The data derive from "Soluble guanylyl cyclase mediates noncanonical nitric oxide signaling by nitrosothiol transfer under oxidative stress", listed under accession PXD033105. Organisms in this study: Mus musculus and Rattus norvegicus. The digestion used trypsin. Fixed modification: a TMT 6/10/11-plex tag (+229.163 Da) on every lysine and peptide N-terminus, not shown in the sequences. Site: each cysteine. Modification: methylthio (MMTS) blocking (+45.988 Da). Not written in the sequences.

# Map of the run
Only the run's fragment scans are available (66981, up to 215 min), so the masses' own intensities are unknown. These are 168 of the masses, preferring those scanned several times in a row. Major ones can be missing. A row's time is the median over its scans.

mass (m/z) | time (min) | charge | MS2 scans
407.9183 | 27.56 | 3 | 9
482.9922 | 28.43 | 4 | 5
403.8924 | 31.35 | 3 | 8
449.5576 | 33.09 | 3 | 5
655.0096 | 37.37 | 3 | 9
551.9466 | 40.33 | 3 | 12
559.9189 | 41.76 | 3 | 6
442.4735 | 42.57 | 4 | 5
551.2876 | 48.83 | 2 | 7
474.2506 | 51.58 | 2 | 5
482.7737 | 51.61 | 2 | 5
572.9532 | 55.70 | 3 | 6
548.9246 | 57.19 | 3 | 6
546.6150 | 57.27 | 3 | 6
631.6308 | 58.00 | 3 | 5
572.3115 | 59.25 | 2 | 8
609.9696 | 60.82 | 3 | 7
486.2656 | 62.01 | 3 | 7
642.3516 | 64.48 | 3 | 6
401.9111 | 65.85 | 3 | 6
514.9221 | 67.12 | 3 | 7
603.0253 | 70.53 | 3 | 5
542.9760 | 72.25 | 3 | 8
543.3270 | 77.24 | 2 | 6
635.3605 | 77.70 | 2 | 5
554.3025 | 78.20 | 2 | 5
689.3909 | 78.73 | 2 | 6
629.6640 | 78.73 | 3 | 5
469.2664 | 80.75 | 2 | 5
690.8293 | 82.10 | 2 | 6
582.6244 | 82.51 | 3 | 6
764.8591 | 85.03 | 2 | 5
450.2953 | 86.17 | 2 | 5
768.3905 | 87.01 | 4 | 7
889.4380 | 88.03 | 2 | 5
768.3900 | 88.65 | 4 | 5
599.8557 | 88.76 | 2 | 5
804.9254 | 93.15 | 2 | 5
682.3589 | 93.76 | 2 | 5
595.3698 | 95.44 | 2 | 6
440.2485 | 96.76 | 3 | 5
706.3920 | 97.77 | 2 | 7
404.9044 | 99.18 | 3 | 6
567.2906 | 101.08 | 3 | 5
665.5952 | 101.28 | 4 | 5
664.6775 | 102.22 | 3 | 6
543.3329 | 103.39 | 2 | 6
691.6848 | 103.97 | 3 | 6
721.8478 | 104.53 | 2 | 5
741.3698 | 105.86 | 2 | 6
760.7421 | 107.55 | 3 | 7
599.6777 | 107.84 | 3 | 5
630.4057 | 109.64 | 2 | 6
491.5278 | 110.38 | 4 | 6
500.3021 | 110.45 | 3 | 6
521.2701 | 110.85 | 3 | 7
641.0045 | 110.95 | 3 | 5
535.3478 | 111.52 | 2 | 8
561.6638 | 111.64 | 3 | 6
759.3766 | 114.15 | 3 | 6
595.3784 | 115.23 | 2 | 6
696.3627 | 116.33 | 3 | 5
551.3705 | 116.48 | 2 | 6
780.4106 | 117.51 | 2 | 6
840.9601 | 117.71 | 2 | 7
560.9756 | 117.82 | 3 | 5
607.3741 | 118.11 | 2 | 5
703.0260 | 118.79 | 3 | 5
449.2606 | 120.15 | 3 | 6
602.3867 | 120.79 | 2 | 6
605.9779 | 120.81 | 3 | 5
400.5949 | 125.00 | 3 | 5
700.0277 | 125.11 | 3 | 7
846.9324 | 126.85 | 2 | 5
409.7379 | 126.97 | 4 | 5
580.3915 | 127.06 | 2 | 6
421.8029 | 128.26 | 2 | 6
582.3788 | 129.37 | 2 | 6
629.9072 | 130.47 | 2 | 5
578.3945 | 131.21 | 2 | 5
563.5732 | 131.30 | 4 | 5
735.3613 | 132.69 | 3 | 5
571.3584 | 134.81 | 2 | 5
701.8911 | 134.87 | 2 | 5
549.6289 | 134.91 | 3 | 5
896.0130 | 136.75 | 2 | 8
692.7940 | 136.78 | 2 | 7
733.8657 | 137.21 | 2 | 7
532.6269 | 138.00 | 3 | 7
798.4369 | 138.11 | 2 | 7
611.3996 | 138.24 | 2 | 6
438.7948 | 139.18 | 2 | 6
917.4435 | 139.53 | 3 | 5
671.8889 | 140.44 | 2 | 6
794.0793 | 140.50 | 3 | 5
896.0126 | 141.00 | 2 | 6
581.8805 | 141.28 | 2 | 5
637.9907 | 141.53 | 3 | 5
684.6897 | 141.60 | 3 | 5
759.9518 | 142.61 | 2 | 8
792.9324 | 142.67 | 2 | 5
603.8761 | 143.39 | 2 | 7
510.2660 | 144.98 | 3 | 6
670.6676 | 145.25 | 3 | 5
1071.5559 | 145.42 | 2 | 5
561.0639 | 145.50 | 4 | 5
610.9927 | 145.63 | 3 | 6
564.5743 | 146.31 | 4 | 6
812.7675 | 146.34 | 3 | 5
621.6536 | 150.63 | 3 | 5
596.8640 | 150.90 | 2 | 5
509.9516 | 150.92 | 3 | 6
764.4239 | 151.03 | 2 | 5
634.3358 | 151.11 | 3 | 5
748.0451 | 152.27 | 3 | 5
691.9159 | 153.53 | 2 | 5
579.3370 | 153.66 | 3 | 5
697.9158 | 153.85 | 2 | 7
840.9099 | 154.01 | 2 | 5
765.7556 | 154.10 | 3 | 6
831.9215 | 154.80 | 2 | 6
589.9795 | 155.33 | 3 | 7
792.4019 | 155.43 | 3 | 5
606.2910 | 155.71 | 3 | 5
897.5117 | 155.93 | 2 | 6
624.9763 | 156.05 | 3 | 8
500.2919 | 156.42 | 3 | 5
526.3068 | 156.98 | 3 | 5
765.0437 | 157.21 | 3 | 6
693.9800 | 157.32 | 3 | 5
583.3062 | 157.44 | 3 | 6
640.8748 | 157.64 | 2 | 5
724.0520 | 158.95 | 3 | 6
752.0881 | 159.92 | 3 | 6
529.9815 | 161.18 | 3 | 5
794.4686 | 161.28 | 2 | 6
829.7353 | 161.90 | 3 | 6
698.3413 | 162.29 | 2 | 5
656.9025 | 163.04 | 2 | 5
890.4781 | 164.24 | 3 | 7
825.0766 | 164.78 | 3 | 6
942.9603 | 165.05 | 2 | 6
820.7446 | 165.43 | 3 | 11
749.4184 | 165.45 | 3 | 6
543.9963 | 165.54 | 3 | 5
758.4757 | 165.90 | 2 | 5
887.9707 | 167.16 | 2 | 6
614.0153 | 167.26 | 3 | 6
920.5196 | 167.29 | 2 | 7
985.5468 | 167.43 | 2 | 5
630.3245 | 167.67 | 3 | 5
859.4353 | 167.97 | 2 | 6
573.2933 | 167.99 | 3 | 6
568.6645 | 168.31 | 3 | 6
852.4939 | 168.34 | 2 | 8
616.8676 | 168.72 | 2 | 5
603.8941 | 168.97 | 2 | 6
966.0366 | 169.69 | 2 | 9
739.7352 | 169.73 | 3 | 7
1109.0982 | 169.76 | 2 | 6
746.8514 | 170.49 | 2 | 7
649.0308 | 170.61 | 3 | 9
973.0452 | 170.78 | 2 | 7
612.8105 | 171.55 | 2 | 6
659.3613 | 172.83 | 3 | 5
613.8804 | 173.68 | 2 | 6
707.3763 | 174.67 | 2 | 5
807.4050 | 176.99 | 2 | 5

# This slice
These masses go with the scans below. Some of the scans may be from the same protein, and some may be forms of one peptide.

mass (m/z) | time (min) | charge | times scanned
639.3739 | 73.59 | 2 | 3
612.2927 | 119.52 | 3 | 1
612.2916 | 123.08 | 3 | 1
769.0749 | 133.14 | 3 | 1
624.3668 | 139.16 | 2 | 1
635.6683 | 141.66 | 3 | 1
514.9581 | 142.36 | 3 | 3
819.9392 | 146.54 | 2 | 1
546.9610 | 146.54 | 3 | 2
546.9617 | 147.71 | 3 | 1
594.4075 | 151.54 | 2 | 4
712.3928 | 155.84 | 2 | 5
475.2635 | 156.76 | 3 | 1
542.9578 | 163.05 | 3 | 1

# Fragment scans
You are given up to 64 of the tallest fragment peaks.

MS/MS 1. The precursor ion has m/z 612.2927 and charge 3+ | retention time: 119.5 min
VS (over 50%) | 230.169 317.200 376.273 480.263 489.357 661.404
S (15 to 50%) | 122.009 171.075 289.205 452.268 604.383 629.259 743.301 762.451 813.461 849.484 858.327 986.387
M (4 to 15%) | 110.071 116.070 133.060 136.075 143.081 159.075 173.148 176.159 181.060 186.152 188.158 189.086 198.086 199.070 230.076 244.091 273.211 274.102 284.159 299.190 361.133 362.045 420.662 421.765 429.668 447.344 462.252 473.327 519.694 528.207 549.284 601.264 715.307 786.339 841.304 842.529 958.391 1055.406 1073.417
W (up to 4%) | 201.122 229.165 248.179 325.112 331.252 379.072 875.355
Explained peaks: [(376.273, "y1"), (230.169, "cleaved tag"), (480.263, "b2"), (489.357, "y2"), (661.404, "y4"), (317.200, "b1"), (858.327, "b5"), (629.259, "b3"), (743.301, "b4"), (452.268, "a2"), (604.383, "y3"), (762.451, "y5"), (289.205, "a1"), (849.484, "y6"), (171.075, "int(ST-H2O)"), (986.387, "b6"), (136.075, "imm Y"), (274.102, "int(TGD)"), (230.076, "int(ND)"), (159.075, "int(TG)"), (1073.417, "b7"), (601.264, "a3"), (462.252, "b2-H2O"), (841.304, "b5-NH3"), (958.391, "a6"), (1055.406, "b7-H2O"), (715.307, "a4"), (244.091, "int(DQ)"), (189.086, "int(ST)"), (361.133, "int(STGD)"), (379.072, "int(CND)")]
Call: SYCNDQSTGDIK
Certainty: secure, 99%

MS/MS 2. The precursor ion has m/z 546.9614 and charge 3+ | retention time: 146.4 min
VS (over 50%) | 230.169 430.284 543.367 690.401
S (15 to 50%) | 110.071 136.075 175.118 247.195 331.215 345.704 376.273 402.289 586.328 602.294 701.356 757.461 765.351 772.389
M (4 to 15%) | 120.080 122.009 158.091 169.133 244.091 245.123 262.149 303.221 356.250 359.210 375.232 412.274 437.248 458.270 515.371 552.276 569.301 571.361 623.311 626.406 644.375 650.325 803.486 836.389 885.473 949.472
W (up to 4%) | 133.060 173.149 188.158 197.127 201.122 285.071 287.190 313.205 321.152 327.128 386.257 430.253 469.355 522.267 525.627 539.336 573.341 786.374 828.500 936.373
Explained peaks: [(543.367, "b3"), (430.284, "b2"), (230.169, "cleaved tag"), (690.401, "b4"), (331.215, "b1"), (701.356, "y6-CH4SO"), (175.118, "y1"), (765.351, "y6"), (772.389, "y7-CH4SO"), (402.289, "a2"), (586.328, "y5-CH4SO"), (626.406, "b4-CH4SO"), (515.371, "a3"), (836.389, "y7"), (158.091, "y1-NH3"), (244.091, "int(DQ)"), (303.221, "a1"), (458.270, "y4-CH4SO"), (650.325, "y5"), (412.274, "b2-H2O"), (262.149, "y2"), (375.232, "y3"), (885.473, "y8-CH4SO"), (803.486, "b5"), (245.123, "y2-NH3"), (949.472, "y8"), (525.627, "prec-CH4SO³⁺"), (522.267, "y4"), (201.122, "int(IS)")]
Call: TVLM[+15.9949]LADQM[+15.9949]ISR
Certainty: secure, 99%
Probably mixed in: EITALAPSTM[+15.9949]K (3+), giving y1 376.273, b3 573.341, b4 644.375, b5 757.461, b6 828.500

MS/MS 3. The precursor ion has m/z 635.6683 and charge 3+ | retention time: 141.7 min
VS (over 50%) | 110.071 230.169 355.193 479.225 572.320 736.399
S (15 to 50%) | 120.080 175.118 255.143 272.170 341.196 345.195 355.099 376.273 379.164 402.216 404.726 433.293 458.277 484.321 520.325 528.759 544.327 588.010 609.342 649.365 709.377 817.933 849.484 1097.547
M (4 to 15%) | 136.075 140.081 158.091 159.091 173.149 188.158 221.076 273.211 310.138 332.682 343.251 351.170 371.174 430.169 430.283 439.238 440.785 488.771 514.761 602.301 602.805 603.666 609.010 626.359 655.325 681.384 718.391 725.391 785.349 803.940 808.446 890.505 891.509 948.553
Explained peaks: [(230.169, "cleaved tag"), (110.071, "imm H"), (572.320, "b3"), (355.193, "b4²⁺"), (479.225, "b6²⁺"), (736.399, "y5"), (709.377, "b4"), (404.726, "b5²⁺"), (345.195, "b1"), (458.277, "b2"), (849.484, "y6"), (520.325, "y3"), (376.273, "y1"), (544.327, "a3"), (1097.547, "y8"), (649.365, "y4"), (433.293, "y2"), (528.759, "b7²⁺"), (430.283, "a2"), (681.384, "a4"), (948.553, "y7"), (718.391, "y5-H2O"), (808.446, "b5")]
Call: DLNHVCVISESGK
Certainty: secure, 99%

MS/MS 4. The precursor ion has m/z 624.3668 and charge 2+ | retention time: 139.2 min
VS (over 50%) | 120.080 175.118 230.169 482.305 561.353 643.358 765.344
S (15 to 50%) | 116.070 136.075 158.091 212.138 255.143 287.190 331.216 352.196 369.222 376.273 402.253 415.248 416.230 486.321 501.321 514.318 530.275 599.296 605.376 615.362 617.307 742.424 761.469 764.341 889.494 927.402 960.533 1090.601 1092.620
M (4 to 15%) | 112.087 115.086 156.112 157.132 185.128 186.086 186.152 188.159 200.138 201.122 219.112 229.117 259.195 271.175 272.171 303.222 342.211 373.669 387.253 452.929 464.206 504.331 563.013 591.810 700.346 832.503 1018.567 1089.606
Explained peaks: [(230.169, "cleaved tag"), (175.118, "y1"), (643.358, "b4"), (120.080, "imm F"), (415.248, "b2"), (742.424, "b5"), (158.091, "y1-NH3"), (960.533, "b7"), (889.494, "b6"), (287.190, "b1"), (615.362, "prec-H2O²⁺"), (514.318, "b3"), (486.321, "a3"), (605.376, "y5"), (271.175, "y2-NH3"), (387.253, "a2"), (342.211, "y3-NH3"), (112.087, "imm R-NH3"), (259.195, "a1")]
Call: GQVEVFALR
Certainty: secure, 99%

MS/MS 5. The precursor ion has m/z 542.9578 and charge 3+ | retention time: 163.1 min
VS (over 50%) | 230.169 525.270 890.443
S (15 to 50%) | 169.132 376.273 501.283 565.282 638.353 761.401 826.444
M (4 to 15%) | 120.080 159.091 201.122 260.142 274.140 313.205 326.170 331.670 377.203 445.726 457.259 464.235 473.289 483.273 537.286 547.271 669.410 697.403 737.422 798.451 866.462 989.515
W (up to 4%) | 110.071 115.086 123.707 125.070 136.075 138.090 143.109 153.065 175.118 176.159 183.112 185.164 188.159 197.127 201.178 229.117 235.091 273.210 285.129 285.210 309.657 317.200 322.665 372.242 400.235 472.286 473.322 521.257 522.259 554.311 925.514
Explained peaks: [(525.270, "y2"), (890.443, "b6"), (230.169, "cleaved tag"), (376.273, "y1"), (565.282, "b3"), (638.353, "y3"), (761.401, "b5"), (826.444, "b6-CH4SO"), (501.283, "b3-CH4SO"), (169.132, "int(PV-CO)"), (377.203, "b1"), (464.235, "b2"), (547.271, "b3-H2O"), (989.515, "b7"), (737.422, "y4"), (697.403, "b5-CH4SO"), (326.170, "int(PVE)"), (483.273, "y6²⁺"), (866.462, "y5"), (537.286, "prec-NH3³⁺"), (201.122, "int(VE-CO)"), (925.514, "b7-CH4SO"), (400.235, "b2-CH4SO"), (229.117, "int(VE)"), (197.127, "int(PV)")]
Call: M[+15.9949]STPVEVLCK
Certainty: secure, 99%

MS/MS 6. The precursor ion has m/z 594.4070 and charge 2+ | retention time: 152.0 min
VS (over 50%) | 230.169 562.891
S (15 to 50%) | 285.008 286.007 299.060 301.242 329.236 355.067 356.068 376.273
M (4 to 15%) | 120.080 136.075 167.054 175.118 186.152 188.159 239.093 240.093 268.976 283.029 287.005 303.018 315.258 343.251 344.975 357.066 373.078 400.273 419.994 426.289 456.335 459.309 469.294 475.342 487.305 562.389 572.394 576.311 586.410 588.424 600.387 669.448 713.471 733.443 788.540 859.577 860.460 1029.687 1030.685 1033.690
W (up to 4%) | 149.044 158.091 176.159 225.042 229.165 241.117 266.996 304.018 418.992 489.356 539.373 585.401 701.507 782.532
Explained peaks: [(230.169, "cleaved tag"), (376.273, "y1"), (329.236, "b1"), (301.242, "a1"), (487.305, "b3"), (400.273, "b2"), (859.577, "y6"), (713.471, "b5"), (788.540, "y5"), (475.342, "y2"), (588.424, "y3"), (572.394, "a4"), (459.309, "a3"), (469.294, "b3-H2O"), (600.387, "b4"), (585.401, "prec-H2O²⁺"), (701.507, "y4")]
Call: VASLLVK
Certainty: secure, 99%

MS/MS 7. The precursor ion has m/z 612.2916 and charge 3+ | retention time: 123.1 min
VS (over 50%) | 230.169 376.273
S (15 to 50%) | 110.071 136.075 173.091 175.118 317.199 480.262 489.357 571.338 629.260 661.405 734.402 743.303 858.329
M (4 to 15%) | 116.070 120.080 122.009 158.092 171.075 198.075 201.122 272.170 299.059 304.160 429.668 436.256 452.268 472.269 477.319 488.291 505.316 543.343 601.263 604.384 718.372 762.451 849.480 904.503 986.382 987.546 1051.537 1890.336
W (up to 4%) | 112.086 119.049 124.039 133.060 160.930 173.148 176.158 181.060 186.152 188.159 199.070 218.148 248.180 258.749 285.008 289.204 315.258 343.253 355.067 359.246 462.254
The same precursor as scan 1, but 4 min later. Shared peaks include that scan's b5, b6, y1, y2, y3, y4, y5 and y6.
Explained peaks: [(376.273, "y1"), (230.169, "cleaved tag"), (489.357, "y2"), (136.075, "imm Y"), (480.262, "b2"), (858.329, "b5"), (317.199, "b1"), (743.303, "b4"), (661.405, "y4"), (629.260, "b3"), (452.268, "a2"), (604.384, "y3"), (849.480, "y6"), (601.263, "a3"), (762.451, "y5"), (986.382, "b6"), (462.254, "b2-H2O"), (289.204, "a1"), (359.246, "y1-NH3")]
Call: SYCNDQSTGDIK
Certainty: secure, 99%

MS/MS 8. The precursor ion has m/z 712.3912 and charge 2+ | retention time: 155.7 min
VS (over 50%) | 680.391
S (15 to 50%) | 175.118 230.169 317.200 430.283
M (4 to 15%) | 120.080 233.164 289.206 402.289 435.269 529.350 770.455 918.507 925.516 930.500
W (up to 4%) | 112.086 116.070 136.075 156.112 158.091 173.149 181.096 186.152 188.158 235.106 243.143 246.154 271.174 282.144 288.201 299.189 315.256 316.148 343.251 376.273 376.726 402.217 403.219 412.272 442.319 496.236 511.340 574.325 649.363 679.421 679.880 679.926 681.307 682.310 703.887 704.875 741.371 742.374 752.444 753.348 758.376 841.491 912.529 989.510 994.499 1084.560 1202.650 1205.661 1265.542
Explained peaks: [(680.391, "prec-CH4SO²⁺"), (230.169, "cleaved tag"), (317.200, "b1"), (430.283, "b2"), (175.118, "y1"), (435.269, "y3"), (120.080, "imm F"), (402.289, "a2"), (289.206, "a1"), (930.500, "y8-CH4SO"), (925.516, "b7-CH4SO"), (158.091, "y1-NH3"), (989.510, "b7"), (649.363, "y5"), (271.174, "y2-NH3"), (994.499, "y8"), (288.201, "y2"), (412.272, "b2-H2O"), (316.148, "int(TVD)"), (112.086, "imm R-NH3")]
Call: SIPM[+15.9949]TVDFIR
Certainty: secure, 99%

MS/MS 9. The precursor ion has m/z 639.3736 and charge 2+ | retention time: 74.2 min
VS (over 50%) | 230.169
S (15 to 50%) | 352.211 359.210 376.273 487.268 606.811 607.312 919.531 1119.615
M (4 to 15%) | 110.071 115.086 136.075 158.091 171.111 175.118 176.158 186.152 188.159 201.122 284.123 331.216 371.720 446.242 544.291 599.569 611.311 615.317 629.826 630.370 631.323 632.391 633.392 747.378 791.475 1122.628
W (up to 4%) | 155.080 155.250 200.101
Explained peaks: [(230.169, "cleaved tag"), (359.210, "b1"), (376.273, "y1"), (487.268, "b3"), (919.531, "y8"), (331.216, "a1"), (631.323, "b5"), (791.475, "y6"), (630.370, "prec-H2O²⁺"), (544.291, "b4")]
Call: EGAGSSALK
Certainty: secure, 98%

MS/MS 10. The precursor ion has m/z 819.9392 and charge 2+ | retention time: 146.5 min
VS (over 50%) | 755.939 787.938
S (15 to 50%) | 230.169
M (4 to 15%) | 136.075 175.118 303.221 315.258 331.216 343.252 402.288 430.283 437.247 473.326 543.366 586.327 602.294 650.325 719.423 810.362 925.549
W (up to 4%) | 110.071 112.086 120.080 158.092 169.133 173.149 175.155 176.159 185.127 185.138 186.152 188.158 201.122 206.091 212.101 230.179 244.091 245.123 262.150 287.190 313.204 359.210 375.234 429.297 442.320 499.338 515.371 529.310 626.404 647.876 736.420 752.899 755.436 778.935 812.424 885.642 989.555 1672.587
Same neutral mass as scan 2, in a different charge state and at about the same time. Recurring here: that scan's b1, b2, b3, y1, y2, y3 and y5.
Explained peaks: [(787.938, "prec-CH4SO²⁺"), (230.169, "cleaved tag"), (430.283, "b2"), (175.118, "y1"), (331.216, "b1"), (543.366, "b3"), (402.288, "a2"), (303.221, "a1"), (586.327, "y5-CH4SO"), (925.549, "b7-CH4SO"), (650.325, "y5"), (989.555, "b7"), (158.092, "y1-NH3"), (515.371, "a3"), (626.404, "b4-CH4SO"), (245.123, "y2-NH3"), (262.150, "y2"), (112.086, "imm R-NH3"), (375.234, "y3")]
Call: TVLM[+15.9949]LADQM[+15.9949]ISR
Certainty: secure, 99%

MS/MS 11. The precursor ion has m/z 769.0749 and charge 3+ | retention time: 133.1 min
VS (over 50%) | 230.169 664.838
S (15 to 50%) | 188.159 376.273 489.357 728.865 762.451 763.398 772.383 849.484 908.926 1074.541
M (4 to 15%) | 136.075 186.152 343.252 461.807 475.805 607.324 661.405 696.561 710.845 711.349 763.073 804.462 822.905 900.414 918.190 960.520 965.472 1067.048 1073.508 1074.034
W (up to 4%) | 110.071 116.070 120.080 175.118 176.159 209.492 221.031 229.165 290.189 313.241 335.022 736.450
Against scan 1, the neutral mass is about 470.35 Da heavier. The peaks in common include that scan's y1, y2, y4, y5 and y6.
Explained peaks: [(230.169, "cleaved tag"), (664.838, "b7²⁺"), (763.398, "prec-NH3³⁺"), (376.273, "y1"), (489.357, "y2"), (849.484, "y6"), (908.926, "b12²⁺"), (728.865, "b8²⁺"), (772.383, "b9²⁺"), (762.451, "y5"), (661.405, "y4"), (136.075, "imm Y"), (822.905, "b10²⁺"), (607.324, "b6²⁺"), (475.805, "b4²⁺"), (960.520, "y7-NH3"), (900.414, "b12-NH3²⁺"), (343.252, "b1"), (763.073, "prec-H2O³⁺"), (965.472, "b13²⁺")]
Call: LKSYCNDQSTGDIK
Certainty: secure, 99%

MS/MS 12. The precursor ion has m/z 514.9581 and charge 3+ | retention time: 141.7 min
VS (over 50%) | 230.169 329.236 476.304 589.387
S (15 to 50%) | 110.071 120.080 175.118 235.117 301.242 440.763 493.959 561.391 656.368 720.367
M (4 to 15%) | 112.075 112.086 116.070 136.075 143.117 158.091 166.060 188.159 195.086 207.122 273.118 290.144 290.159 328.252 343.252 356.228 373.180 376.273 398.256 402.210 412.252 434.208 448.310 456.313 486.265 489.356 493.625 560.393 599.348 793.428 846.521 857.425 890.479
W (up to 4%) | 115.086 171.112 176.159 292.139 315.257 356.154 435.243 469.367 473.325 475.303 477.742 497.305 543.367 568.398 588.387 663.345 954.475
Explained peaks: [(589.387, "b3"), (476.304, "b2"), (230.169, "cleaved tag"), (329.236, "b1"), (656.368, "y6-CH4SO"), (175.118, "y1"), (301.242, "a1"), (110.071, "imm H"), (720.367, "y6"), (120.080, "imm F"), (493.959, "prec-CH4SO³⁺ M+1"), (561.391, "a3"), (235.117, "int(PH)"), (440.763, "b6²⁺"), (448.310, "a2"), (793.428, "y7-CH4SO"), (493.625, "prec-CH4SO³⁺"), (412.252, "b5²⁺"), (158.091, "y1-NH3"), (486.265, "y4-CH4SO"), (195.086, "int(HG)"), (207.122, "int(PH-CO)"), (599.348, "y5-CH4SO"), (143.117, "int(GL-CO)"), (890.479, "y8-CH4SO"), (290.144, "y2"), (112.086, "imm R-NH3"), (857.425, "y7"), (273.118, "y2-NH3"), (373.180, "y3-CH4SO"), (497.305, "b7²⁺"), (477.742, "y8²⁺"), (171.112, "int(GL)"), (292.139, "int(PHG)"), (663.345, "y5"), (954.475, "y8")]
Call: VFIPHGLIM[+15.9949]DR
Certainty: secure, 99%

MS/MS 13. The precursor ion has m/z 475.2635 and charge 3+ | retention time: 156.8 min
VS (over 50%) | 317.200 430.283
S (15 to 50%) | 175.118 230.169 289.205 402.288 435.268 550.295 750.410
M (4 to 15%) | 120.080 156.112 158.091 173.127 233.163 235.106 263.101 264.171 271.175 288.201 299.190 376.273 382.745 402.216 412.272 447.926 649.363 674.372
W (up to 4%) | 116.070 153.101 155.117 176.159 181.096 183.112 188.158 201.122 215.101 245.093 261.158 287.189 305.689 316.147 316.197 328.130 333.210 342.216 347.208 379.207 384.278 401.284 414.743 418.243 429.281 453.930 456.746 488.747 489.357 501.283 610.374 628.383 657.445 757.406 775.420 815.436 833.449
Same neutral mass as scan 8, at another charge. Recurring here: scan 8's b1, b2, y1, y2, y3 and y5.
Explained peaks: [(430.283, "b2"), (317.200, "b1"), (550.295, "y4"), (402.288, "a2"), (435.268, "y3"), (175.118, "y1"), (230.169, "cleaved tag"), (750.410, "y6"), (289.205, "a1"), (120.080, "imm F"), (649.363, "y5"), (235.106, "int(DF-CO)"), (173.127, "int(TV-CO)"), (674.372, "b4"), (271.175, "y2-NH3"), (233.163, "int(FI-CO)"), (288.201, "y2"), (412.272, "b2-H2O"), (158.091, "y1-NH3"), (263.101, "int(DF)"), (610.374, "b4-CH4SO"), (833.449, "y7-CH4SO"), (201.122, "int(TV)"), (245.093, "int(PM[+15.9949])"), (453.930, "prec-CH4SO³⁺"), (316.147, "int(TVD)"), (418.243, "y3-NH3"), (757.406, "b5-H2O"), (261.158, "int(FI)"), (488.747, "y8-H2O²⁺"), (215.101, "int(VD)"), (775.420, "b5"), (183.112, "int(TV-H2O)")]
Call: SIPM[+15.9949]TVDFIR
Certainty: secure, 99%

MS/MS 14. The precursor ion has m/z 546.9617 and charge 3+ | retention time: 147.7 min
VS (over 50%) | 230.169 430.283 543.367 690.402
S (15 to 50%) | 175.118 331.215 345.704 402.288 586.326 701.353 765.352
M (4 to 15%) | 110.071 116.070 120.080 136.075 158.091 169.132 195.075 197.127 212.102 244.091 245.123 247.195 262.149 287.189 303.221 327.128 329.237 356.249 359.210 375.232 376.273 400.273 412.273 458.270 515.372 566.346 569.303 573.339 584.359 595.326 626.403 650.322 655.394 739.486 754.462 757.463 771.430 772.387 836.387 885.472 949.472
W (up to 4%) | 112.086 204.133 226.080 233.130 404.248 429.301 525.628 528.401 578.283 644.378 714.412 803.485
The same neutral mass as scan 10, in a different charge state. Recurring here: that scan's b1, b2, b3, y1, y2, y3 and y5.
Explained peaks: [(543.367, "b3"), (430.283, "b2"), (230.169, "cleaved tag"), (690.402, "b4"), (331.215, "b1"), (701.353, "y6-CH4SO"), (175.118, "y1"), (765.352, "y6"), (402.288, "a2"), (586.326, "y5-CH4SO"), (772.387, "y7-CH4SO"), (262.149, "y2"), (626.403, "b4-CH4SO"), (836.387, "y7"), (303.221, "a1"), (650.322, "y5"), (245.123, "y2-NH3"), (158.091, "y1-NH3"), (515.372, "a3"), (244.091, "int(DQ)"), (458.270, "y4-CH4SO"), (885.472, "y8-CH4SO"), (375.232, "y3"), (949.472, "y8"), (412.273, "b2-H2O"), (739.486, "b5-CH4SO"), (112.086, "imm R-NH3"), (803.485, "b5"), (525.628, "prec-CH4SO³⁺")]
Call: TVLM[+15.9949]LADQM[+15.9949]ISR
Certainty: secure, 99%

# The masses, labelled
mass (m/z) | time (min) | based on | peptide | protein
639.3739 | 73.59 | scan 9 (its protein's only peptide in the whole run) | EGAGSSALK | Strbp (rests on one peptide)
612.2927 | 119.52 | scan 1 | SYCNDQSTGDIK | Hprt1
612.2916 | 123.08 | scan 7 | SYCNDQSTGDIK | Hprt1
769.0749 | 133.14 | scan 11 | LKSYCNDQSTGDIK | Hprt1
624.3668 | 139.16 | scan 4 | GQVEVFALR | Grwd1
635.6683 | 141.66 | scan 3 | DLNHVCVISESGK | Hprt1
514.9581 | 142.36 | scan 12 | VFIPHGLIM[+15.9949]DR | Hprt1
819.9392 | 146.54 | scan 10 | TVLM[+15.9949]LADQM[+15.9949]ISR | Csnk1a1
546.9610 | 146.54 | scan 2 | TVLM[+15.9949]LADQM[+15.9949]ISR | Csnk1a1
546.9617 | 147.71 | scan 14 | TVLM[+15.9949]LADQM[+15.9949]ISR | Csnk1a1
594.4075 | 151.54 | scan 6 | VASLLVK | Hprt1
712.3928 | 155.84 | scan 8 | SIPM[+15.9949]TVDFIR | Hprt1
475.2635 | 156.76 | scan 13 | SIPM[+15.9949]TVDFIR | Hprt1
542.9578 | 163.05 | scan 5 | M[+15.9949]STPVEVLCK | Csnk1a1

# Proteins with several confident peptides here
- Scans 1, 3, 6, 7, 8, 11, 12 and 13: 6 peptides of Hypoxanthine-guanine phosphoribosyltransferase (Hprt1, P27605, Rattus norvegicus). These scans cover residues 35-45, 92-115, 160-166 and 201-213 of its 218 residues.
- Scans 2, 5, 10 and 14: 2 peptides of Casein kinase I isoform alpha (Csnk1a1, P97633, Rattus norvegicus). These scans cover residues 112-123 and 241-250 of its 325 residues.